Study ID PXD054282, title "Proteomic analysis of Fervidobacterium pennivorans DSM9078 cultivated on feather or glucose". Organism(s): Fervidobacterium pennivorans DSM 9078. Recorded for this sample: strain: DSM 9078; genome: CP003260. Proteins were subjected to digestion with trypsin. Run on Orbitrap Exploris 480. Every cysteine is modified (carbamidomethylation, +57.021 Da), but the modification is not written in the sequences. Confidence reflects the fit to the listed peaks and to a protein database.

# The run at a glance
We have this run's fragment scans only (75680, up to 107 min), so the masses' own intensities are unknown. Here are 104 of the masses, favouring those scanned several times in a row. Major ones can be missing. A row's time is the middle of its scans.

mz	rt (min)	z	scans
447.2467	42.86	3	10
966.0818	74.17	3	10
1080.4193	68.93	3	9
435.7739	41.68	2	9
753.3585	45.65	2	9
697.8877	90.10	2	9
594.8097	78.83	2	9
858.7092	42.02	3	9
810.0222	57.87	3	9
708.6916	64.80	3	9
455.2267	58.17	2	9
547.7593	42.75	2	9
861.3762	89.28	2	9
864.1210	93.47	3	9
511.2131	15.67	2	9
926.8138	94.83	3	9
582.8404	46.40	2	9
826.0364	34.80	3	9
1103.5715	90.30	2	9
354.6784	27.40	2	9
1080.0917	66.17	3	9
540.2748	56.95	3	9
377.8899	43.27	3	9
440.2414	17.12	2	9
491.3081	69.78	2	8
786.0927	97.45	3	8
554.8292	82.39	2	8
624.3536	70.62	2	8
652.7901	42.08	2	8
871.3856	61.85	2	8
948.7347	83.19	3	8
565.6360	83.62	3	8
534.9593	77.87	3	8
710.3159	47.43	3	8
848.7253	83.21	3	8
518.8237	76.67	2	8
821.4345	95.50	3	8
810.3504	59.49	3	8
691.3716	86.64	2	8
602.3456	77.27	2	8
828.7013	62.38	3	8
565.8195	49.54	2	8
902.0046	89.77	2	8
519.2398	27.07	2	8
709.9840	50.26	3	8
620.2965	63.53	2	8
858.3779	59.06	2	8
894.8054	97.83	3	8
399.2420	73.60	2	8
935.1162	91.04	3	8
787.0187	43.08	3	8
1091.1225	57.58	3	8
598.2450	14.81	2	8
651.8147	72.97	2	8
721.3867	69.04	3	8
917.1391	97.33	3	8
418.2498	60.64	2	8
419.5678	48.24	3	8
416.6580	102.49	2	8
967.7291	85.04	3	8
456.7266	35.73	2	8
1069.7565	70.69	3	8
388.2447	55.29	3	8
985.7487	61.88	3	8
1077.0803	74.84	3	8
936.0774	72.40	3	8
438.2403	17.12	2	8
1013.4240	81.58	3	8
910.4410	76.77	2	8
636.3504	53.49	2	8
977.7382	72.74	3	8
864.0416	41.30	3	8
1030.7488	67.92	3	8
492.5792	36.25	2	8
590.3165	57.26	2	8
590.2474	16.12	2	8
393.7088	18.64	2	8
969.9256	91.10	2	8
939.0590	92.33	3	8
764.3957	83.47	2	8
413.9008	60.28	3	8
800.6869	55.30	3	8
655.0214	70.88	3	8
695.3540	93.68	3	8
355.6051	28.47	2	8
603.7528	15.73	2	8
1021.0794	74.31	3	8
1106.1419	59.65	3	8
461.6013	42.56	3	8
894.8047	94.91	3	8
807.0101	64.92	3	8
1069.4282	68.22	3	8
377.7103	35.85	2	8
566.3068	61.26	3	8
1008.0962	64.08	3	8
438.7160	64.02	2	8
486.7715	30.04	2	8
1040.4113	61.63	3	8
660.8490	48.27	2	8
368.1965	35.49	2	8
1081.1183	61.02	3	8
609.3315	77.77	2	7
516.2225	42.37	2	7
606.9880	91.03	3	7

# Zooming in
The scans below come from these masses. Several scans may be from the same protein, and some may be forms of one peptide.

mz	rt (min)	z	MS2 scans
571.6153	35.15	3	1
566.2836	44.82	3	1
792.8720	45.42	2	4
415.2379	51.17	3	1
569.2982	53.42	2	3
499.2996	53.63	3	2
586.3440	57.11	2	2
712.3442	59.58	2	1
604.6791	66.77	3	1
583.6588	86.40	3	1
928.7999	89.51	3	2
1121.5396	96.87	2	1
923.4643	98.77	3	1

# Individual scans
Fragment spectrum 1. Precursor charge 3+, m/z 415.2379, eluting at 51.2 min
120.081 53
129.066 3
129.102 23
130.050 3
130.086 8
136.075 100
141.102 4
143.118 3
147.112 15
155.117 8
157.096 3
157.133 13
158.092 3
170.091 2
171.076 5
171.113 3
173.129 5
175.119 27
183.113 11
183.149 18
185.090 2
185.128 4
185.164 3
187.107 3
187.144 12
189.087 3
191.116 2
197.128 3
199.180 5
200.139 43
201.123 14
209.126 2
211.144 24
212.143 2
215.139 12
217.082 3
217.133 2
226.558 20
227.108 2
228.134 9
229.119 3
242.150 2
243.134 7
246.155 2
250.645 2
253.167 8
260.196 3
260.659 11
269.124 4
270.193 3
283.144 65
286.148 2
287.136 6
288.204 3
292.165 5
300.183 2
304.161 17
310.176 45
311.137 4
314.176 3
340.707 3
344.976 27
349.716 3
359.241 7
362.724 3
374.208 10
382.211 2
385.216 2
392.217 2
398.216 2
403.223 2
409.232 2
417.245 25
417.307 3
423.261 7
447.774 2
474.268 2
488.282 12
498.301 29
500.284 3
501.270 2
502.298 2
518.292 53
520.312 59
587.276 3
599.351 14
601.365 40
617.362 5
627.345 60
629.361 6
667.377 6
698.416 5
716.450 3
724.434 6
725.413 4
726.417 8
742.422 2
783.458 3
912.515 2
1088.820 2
Fragment matches:
175.119: y_1 +R
304.161: y_2 +E
417.245: y_3 +L
209.126: y_3^2+
518.292: y_4 +T
617.362: y_5 +V
270.193: b_2 +LR
498.301: b_4 +ID
627.345: b_5 +E
314.176: b_5^2+
726.417: b_6 +V
158.092: y_1-17
286.148: y_2-18
287.136: y_2-17
500.284: y_4-18
501.270: y_4-17
250.645: y_4-18^2+
599.351: y_5-18
253.167: b_2-17
698.416: a_6
409.232: p-18^3+
385.216: int(RID)
Suggested sequence: LRIDEVTLER
Confidence: 99%

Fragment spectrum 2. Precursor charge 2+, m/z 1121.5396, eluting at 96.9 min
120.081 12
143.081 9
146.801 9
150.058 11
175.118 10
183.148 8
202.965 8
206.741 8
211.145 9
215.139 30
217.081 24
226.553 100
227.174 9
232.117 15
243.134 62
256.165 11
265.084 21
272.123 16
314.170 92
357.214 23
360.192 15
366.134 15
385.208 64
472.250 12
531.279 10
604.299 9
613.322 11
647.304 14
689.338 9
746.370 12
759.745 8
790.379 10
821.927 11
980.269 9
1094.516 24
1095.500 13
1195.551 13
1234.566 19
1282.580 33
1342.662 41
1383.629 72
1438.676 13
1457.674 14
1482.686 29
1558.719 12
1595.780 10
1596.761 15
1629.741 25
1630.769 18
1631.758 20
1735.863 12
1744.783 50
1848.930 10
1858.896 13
Fragment matches:
150.058: y_1 +M
265.084: y_2 +D
366.134: y_3 +T
1094.516: y_9
1195.551: y_10 +T
1282.580: y_11 +S
1383.629: y_12 +T
1482.686: y_13 +V
1629.741: y_14 +F
1744.783: y_15 +D
243.134: b_2 +IE
314.170: b_3 +A
385.208: b_4 +A
613.322: b_6 +ID
215.139: a_2
357.214: a_4
143.081: int(AA)
217.081: int(TD)
227.174: int(LI)
256.165: int(AAI)
272.123: int(EAA)
120.081: F immonium
Suggested sequence: IEAAIDFVTSTGRECLITDM
Confidence: 99%

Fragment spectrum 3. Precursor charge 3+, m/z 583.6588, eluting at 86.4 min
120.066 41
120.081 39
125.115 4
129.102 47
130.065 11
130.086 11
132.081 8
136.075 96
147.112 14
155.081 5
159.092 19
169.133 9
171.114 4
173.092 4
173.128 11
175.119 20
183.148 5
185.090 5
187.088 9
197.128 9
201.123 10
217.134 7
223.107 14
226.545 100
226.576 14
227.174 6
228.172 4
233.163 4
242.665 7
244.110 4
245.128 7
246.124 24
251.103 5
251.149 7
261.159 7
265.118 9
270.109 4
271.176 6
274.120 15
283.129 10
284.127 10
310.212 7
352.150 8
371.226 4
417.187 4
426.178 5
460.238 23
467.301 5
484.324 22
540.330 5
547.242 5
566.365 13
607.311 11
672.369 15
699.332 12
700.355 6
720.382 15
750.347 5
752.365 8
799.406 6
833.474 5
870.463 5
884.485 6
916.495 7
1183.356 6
Fragment matches:
147.112: y_1 +K
460.238: y_4 +PSE
607.311: y_5 +F
833.474: y_7 +IL
672.369: b_6
916.495: b_8 +PF
129.102: y_1-18
130.086: y_1-17
173.092: y_3-18^2+
120.081: F immonium
Suggested sequence: KIFPGEPFILFPSEK
Confidence: 90%

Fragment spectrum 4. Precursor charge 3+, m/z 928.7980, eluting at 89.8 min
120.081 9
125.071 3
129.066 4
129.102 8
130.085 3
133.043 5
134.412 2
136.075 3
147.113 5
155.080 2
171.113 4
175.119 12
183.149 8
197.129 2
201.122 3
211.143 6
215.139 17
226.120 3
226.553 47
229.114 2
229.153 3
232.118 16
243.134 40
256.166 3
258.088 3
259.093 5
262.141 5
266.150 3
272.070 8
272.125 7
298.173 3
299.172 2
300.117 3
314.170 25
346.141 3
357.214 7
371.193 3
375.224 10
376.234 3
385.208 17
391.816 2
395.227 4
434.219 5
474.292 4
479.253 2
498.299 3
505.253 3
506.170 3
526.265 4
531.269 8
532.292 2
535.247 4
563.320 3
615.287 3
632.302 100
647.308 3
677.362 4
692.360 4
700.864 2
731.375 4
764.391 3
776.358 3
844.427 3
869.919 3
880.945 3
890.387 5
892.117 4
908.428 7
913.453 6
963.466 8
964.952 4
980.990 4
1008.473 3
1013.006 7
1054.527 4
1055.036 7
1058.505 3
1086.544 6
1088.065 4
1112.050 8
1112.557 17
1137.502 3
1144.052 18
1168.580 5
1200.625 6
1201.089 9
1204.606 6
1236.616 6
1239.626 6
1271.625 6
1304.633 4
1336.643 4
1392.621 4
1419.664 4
Compared with scan 2, this peptide measures about 542.31 Da heavier. Recurring here: scan 2's b_2, b_3 and b_4. Shifted by that mass: scan 2's y_1 to 692.360 (y_6 here), y_3 to 908.428 (y_8 here).
Fragment matches:
147.113: y_1 +K
262.141: y_2 +D
375.224: y_3 +L
474.292: y_4 +V
692.360: y_6 +M[+15.9949]A
908.428: y_8 +TD
963.466: y_17^2+
1013.006: y_18^2+ +V
1086.544: y_19^2+ +F
1144.052: y_20^2+ +D
1271.625: y_23^2+ +AAI
243.134: b_2 +IE
314.170: b_3 +A
385.208: b_4 +A
498.299: b_5 +I
129.102: y_1-18
130.085: y_1-17
357.214: y_3-18
1112.050: y_20-64^2+
1239.626: y_23-64^2+
980.990: b_18-17^2+
215.139: a_2
256.166: int(AAI)
272.125: int(EAA)
371.193: int(AAID)
120.081: F immonium
133.043: C(cam) immonium
1112.557: y_20-64^2+ iso1
Suggested sequence: IEAAIDFVTSTGRECLITDM[+15.9949]AVLDK
Confidence: 99%

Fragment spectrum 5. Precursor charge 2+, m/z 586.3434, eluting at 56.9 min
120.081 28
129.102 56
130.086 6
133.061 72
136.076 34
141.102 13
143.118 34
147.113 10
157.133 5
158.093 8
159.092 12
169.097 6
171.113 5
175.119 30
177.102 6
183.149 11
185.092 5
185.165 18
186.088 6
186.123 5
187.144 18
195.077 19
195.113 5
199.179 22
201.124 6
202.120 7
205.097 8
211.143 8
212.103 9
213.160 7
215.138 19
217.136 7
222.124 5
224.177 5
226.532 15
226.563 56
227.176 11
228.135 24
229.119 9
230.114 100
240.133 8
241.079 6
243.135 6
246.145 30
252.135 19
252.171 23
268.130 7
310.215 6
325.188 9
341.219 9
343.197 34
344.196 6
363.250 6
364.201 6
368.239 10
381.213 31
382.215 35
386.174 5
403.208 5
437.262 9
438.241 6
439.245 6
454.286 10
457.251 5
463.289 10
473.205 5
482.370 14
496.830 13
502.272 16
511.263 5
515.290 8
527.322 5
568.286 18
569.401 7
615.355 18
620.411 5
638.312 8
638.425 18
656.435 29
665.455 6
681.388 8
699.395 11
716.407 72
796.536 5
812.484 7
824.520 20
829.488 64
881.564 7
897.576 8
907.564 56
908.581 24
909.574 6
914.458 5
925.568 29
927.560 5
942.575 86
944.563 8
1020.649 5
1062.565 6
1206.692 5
Fragment matches:
175.119: y_1 +R
403.208: y_3 +NN
502.272: y_4 +V
615.355: y_5 +I
716.407: y_6 +T
829.488: y_7 +L
942.575: y_8 +L
230.114: b_2 +TQ
343.197: b_3 +L
158.093: y_1-17
386.174: y_3-17
212.103: b_2-18
325.188: b_3-18
202.120: a_2
Suggested sequence: TQLLTIVNNR
Confidence: 99%

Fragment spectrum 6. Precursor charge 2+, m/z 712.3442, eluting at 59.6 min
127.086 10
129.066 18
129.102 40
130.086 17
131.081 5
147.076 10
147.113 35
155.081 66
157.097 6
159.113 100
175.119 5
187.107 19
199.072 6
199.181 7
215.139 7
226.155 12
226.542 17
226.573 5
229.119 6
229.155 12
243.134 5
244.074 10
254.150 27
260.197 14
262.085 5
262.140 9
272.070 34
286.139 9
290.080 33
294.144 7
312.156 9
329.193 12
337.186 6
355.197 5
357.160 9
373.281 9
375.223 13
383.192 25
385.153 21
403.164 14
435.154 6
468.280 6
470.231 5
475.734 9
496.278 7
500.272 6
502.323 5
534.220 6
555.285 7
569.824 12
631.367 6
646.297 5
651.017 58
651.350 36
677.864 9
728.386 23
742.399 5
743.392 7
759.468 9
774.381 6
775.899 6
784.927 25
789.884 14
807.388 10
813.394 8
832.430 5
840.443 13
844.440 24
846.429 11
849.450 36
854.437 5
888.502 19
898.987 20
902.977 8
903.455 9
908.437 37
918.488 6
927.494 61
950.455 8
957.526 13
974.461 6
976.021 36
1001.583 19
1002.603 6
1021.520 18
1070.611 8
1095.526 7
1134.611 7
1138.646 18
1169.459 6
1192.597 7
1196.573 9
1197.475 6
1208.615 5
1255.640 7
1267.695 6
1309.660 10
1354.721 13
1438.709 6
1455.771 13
Compared with scan 4, the neutral mass is about 1360.70 Da lighter. The peaks in common include that scan's y_1, y_2, y_3 and y_8.
Fragment matches:
147.113: y_1 +K
262.140: y_2 +D
375.223: y_3 +L
807.388: y_7
908.437: y_8 +T
1021.520: y_9 +I
1134.611: y_10 +L
290.080: b_2 +EC
403.164: b_3 +L
129.102: y_1-18
130.086: y_1-17
743.392: y_7-64
844.440: y_8-64
957.526: y_9-64
1070.611: y_10-64
272.070: b_2-18
385.153: b_3-18
262.085: a_2
Suggested sequence: ECLITDM[+15.9949]AVLDK
Confidence: 99%
Apparently also in the isolation window: SVPGVELTSEHLEKEELLK, charge 3, m/z 713.05; its peaks: b_2 187.107, y_2 260.197, y_3 373.281, y_4 502.323, y_5 631.367, y_7 888.502, y_8 1001.583, y_9 1138.646, y_10 1267.695, y_11 1354.721, y_12 1455.771

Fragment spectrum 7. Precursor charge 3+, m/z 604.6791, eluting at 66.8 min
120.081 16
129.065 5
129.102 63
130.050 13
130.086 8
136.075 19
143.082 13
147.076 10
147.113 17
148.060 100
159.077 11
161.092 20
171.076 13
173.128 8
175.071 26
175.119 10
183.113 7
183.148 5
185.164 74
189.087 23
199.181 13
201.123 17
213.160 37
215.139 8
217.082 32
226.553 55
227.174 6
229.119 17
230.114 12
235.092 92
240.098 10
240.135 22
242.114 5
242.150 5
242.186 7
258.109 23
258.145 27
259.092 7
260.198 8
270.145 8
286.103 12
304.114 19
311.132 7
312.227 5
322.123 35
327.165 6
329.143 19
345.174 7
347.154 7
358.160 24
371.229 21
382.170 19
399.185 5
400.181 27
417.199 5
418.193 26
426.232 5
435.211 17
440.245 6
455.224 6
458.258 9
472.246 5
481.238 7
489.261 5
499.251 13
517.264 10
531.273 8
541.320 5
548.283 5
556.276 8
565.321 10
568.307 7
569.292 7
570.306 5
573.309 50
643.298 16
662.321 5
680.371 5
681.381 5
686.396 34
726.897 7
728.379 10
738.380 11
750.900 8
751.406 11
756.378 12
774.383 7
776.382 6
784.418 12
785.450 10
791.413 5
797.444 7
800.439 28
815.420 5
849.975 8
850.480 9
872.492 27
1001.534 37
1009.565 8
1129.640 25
Fragment matches:
175.119: y_1 +R
573.309: y_5
686.396: y_6 +L
785.450: y_7 +V
872.492: y_8 +S
1001.534: y_9 +E
1129.640: y_10 +K
565.321: y_10^2+
750.900: y_13^2+ +EEI
800.439: y_14^2+ +V
849.975: y_15^2+ +V
213.160: b_2 +IV
312.227: b_3 +V
570.306: b_5 +EE
556.276: y_5-17
1009.565: b_9-18
185.164: a_2
327.165: int(KES-18)
345.174: int(KES)
358.160: int(VEE)
371.229: int(EIK)
458.258: int(IKES)
751.406: y_13^2+ iso1
850.480: y_15^2+ iso1
Suggested sequence: IVVEEIKESVLGQNVR
Confidence: 99%

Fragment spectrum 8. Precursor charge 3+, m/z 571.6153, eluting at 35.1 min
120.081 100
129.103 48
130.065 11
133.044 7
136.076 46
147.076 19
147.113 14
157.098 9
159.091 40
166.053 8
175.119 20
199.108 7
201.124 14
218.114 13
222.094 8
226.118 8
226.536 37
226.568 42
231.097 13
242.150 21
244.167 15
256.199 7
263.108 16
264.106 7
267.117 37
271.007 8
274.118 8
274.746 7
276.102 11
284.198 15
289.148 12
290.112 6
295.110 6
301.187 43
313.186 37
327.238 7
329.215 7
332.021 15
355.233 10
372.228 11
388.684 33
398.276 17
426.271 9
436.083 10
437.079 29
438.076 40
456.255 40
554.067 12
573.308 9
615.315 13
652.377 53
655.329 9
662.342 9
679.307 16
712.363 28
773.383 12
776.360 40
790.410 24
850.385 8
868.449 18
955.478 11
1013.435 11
Fragment matches:
147.113: y_1 +K
244.167: y_2 +P
301.187: y_3 +G
679.307: y_7
776.360: y_8 +P
388.684: y_8^2+
790.410: b_7
129.103: y_1-18
712.363: y_8-64
773.383: b_7-17
120.081: F immonium
136.076: Y immonium
Suggested sequence: KYLAEGQFPSGSM[+15.9949]GPK
Confidence: 90%

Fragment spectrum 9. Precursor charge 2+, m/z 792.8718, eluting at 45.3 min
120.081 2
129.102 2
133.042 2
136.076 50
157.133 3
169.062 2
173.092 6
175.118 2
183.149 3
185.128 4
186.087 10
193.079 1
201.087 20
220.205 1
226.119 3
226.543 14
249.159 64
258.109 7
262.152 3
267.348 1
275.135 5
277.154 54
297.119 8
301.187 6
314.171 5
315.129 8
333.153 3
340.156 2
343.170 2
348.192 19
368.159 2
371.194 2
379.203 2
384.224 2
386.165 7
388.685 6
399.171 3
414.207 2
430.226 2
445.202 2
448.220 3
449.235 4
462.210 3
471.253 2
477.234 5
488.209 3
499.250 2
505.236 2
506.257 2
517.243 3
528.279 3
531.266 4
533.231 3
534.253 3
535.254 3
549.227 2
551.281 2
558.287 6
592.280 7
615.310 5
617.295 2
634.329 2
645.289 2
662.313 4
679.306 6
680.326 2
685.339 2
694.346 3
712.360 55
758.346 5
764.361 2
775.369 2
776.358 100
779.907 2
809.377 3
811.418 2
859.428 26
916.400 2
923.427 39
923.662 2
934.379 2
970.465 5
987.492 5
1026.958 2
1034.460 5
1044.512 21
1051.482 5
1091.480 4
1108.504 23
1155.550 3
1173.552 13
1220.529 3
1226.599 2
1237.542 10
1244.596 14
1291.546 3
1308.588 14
Against scan 8, the neutral mass is about 128.10 Da lighter. Shared peaks include that scan's y_3, y_7, y_8 and y_8^2+. Moved by the same mass: that scan's b_7 to 662.313 (b_6 here).
Fragment matches:
301.187: y_3 +GPK
448.220: y_4 +M[+15.9949]
535.254: y_5 +S
592.280: y_6 +G
679.306: y_7 +S
340.156: y_7^2+
776.358: y_8 +P
388.685: y_8^2+
923.427: y_9 +F
462.210: y_9^2+
1051.482: y_10 +Q
1108.504: y_11 +G
1237.542: y_12 +E
1308.588: y_13 +A
277.154: b_2 +YL
348.192: b_3 +A
477.234: b_4 +E
534.253: b_5 +G
662.313: b_6 +Q
809.377: b_7 +F
129.102: y_1-18
384.224: y_4-64
471.253: y_5-64
517.243: y_5-18
528.279: y_6-64
615.310: y_7-64
712.360: y_8-64
758.346: y_8-18
859.428: y_9-64
987.492: y_10-64
1034.460: y_10-17
1044.512: y_11-64
1091.480: y_11-17
1173.552: y_12-64
1220.529: y_12-17
1291.546: y_13-17
645.289: b_6-17
249.159: a_2
449.235: a_4
506.257: a_5
157.133: int(LA-28)
173.092: int(AE-28)
185.128: int(LA)
186.087: int(GQ)
201.087: int(AE)
258.109: int(AEG)
297.119: int(EGQ-18)
314.171: int(LAE)
315.129: int(EGQ)
333.153: int(GQF)
371.194: int(LAEG)
386.165: int(AEGQ)
120.081: F immonium
136.076: Y immonium
Suggested sequence: YLAEGQFPSGSM[+15.9949]GPK
Confidence: 99%

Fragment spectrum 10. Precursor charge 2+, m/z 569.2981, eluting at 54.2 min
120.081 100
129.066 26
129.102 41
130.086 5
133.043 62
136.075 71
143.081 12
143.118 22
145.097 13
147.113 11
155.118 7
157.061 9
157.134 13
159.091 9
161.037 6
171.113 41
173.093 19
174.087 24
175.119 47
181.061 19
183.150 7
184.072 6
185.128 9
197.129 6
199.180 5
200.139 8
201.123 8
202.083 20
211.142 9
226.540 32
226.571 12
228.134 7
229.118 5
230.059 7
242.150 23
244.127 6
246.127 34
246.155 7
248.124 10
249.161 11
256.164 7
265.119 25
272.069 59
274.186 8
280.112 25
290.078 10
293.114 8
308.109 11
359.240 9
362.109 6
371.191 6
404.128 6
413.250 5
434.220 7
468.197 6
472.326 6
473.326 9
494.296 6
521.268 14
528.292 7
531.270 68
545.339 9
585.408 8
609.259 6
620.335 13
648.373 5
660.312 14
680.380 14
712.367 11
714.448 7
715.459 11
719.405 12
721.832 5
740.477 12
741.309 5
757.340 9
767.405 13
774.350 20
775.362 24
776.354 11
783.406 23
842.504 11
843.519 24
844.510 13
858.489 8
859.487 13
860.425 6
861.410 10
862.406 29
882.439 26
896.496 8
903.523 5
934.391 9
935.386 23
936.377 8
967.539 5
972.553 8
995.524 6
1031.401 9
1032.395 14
Fragment matches:
175.119: y_1 +R
521.268: y_5
620.335: y_6 +V
767.405: y_7 +F
882.439: y_8 +D
995.524: y_9 +I
143.081: b_2 +AA
256.164: b_3 +I
371.191: b_4 +D
120.081: F immonium
Suggested sequence: AAIDFVTSTGR
Confidence: 80%
Alternatives: another sequence or form 20%

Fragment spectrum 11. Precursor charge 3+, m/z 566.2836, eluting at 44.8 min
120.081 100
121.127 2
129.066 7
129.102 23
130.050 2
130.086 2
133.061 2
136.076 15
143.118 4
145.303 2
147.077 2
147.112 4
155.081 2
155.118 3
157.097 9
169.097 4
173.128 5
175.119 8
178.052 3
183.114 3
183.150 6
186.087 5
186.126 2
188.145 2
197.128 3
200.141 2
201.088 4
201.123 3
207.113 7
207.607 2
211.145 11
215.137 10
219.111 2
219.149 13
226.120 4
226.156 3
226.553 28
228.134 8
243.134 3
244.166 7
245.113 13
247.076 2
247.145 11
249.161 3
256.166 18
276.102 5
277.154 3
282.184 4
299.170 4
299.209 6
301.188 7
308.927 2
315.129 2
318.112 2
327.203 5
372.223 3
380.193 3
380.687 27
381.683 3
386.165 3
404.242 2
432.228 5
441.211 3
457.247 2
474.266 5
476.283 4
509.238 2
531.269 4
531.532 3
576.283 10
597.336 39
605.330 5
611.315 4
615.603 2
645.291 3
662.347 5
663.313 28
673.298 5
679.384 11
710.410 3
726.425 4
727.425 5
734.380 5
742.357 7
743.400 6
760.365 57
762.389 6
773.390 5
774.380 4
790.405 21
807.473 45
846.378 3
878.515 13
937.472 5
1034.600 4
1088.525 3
Relative to scan 8, this peptide measures about 16.00 Da lighter. Shared peaks include scan 8's b_7, y_1, y_2 and y_3. Moved by the same mass, divided by the ion's charge: that scan's y_7 to 663.313, y_8 to 760.365, y_8^2+ to 380.687.
Fragment matches:
147.112: y_1 +K
244.166: y_2 +P
301.188: y_3 +G
432.228: y_4 +M
576.283: y_6 +GS
663.313: y_7 +S
760.365: y_8 +P
380.687: y_8^2+
476.283: b_4
605.330: b_5 +E
662.347: b_6 +G
790.405: b_7 +Q
937.472: b_8 +F
129.102: y_1-18
130.086: y_1-17
226.156: y_2-18
645.291: y_7-18
742.357: y_8-18
509.238: y_10-18^2+
773.390: b_7-17
155.081: int(GP)
186.087: int(GQ)
201.088: int(AE)
249.161: int(YL-28)
276.102: int(GSM)
277.154: int(YL)
315.129: int(EGQ)
386.165: int(AEGQ)
120.081: F immonium
136.076: Y immonium
Suggested sequence: KYLAEGQFPSGSMGPK
Confidence: 99%

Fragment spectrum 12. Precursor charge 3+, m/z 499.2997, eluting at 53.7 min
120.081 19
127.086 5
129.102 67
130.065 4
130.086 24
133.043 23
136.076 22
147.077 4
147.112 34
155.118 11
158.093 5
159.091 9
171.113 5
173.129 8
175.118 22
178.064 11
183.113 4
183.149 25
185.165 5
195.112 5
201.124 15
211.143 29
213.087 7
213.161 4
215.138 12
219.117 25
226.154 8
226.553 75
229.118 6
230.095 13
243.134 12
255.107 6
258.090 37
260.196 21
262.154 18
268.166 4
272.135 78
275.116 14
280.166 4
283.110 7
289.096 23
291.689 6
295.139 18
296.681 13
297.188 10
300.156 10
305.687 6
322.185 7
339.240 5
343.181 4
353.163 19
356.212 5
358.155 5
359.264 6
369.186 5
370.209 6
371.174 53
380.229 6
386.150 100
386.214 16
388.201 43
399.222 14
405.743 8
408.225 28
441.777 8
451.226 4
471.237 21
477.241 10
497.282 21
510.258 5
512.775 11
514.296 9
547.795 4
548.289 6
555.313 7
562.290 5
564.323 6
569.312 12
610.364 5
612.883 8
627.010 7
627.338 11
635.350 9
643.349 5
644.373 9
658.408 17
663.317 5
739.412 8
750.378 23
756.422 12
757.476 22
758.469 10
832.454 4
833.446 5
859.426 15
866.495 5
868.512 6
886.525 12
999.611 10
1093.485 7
Fragment matches:
147.112: y_1 +K
260.196: y_2 +L
359.264: y_3 +V
886.525: y_7
610.364: b_6
305.687: b_6^2+
739.412: b_7 +E
370.209: b_7^2+
512.775: b_9^2+ +RE
569.312: b_10^2+ +I
129.102: y_1-18
130.086: y_1-17
868.512: y_7-18
296.681: b_6-18^2+
Suggested sequence: KLEGLS[-18.0106]EREIVLK
Confidence: 10%
Alternatives: KLE[-18.0106]GLSEREIVLK 10%; KLEGLSE[-18.0106]REIVLK 5%; KLEGLSERE[-18.0106]IVLK 5%; another sequence or form 70%

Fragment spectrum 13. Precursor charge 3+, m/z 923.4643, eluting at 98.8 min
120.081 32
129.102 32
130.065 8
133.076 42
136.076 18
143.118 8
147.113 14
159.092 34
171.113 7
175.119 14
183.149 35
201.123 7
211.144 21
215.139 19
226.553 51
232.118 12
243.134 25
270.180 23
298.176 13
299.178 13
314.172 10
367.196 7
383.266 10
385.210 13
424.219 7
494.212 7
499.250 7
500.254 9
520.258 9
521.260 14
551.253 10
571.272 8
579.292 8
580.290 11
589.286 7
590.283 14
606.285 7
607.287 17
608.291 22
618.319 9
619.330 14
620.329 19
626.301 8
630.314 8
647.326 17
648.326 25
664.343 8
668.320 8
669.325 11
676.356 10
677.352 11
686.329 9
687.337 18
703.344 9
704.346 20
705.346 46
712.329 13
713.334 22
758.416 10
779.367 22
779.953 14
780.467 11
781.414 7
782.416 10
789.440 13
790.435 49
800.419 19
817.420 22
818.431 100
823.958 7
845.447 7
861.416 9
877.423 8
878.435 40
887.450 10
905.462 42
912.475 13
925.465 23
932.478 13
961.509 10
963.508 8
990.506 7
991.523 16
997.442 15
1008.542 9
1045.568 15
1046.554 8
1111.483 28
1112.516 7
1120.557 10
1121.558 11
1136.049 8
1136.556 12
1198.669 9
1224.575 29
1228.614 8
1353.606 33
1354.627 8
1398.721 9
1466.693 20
Compared with scan 4, the neutral mass is about 16.00 Da lighter. Shared peaks include that scan's b_2, b_3, b_4 and y_1. Moved by the same mass, divided by the ion's charge: scan 4's y_20^2+ to 1136.049.
Fragment matches:
147.113: y_1 +K
704.346: y_12^2+
861.416: y_15^2+ +TGR
1136.049: y_20^2+
243.134: b_2 +IE
314.172: b_3 +A
385.210: b_4 +A
1112.516: b_20^2+
129.102: y_1-18
367.196: b_4-18
215.139: a_2
120.081: F immonium
1136.556: y_20^2+ iso1
Suggested sequence: IEAAIDFVTSTGRECLITDMAVLDK
Confidence: 90%

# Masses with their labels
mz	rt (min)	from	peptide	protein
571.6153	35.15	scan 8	KYLAEGQFPSGSM[+15.9949]GPK	Carbamate kinase (H9UF15)
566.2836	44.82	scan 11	KYLAEGQFPSGSMGPK	Carbamate kinase (H9UF15)
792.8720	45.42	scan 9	YLAEGQFPSGSM[+15.9949]GPK	Carbamate kinase (H9UF15)
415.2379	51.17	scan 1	LRIDEVTLER	rqcH
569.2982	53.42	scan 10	AAIDFVTSTGR (uncertain)	Carbamate kinase (H9UF15), if the peptide is right
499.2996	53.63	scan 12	KLEGLS[-18.0106]EREIVLK (only a guess)	rqcH, if the peptide is right
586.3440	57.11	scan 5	TQLLTIVNNR	rqcH
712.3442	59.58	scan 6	ECLITDM[+15.9949]AVLDK	Carbamate kinase (H9UF15)
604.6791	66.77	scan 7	IVVEEIKESVLGQNVR	rqcH
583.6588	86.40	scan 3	KIFPGEPFILFPSEK	rqcH
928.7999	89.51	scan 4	IEAAIDFVTSTGRECLITDM[+15.9949]AVLDK	Carbamate kinase (H9UF15)
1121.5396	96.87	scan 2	IEAAIDFVTSTGRECLITDM	Carbamate kinase (H9UF15)
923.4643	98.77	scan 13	IEAAIDFVTSTGRECLITDMAVLDK	Carbamate kinase (H9UF15)

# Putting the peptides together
- Scans 1, 3, 5 and 7: 4 peptides of Rqc2 homolog RqcH (rqcH, H9UBP6). These scans cover residues 10-25, 144-168 and 291-300 of its 564 residues. Scan 12 may belong here too.
- Scans 2, 4, 6, 8, 9, 11 and 13: 5 peptides of Carbamate kinase (Ferpe_2062, H9UF15). These scans cover residues 259-299 of its 311 residues. Scan 10 may belong here too.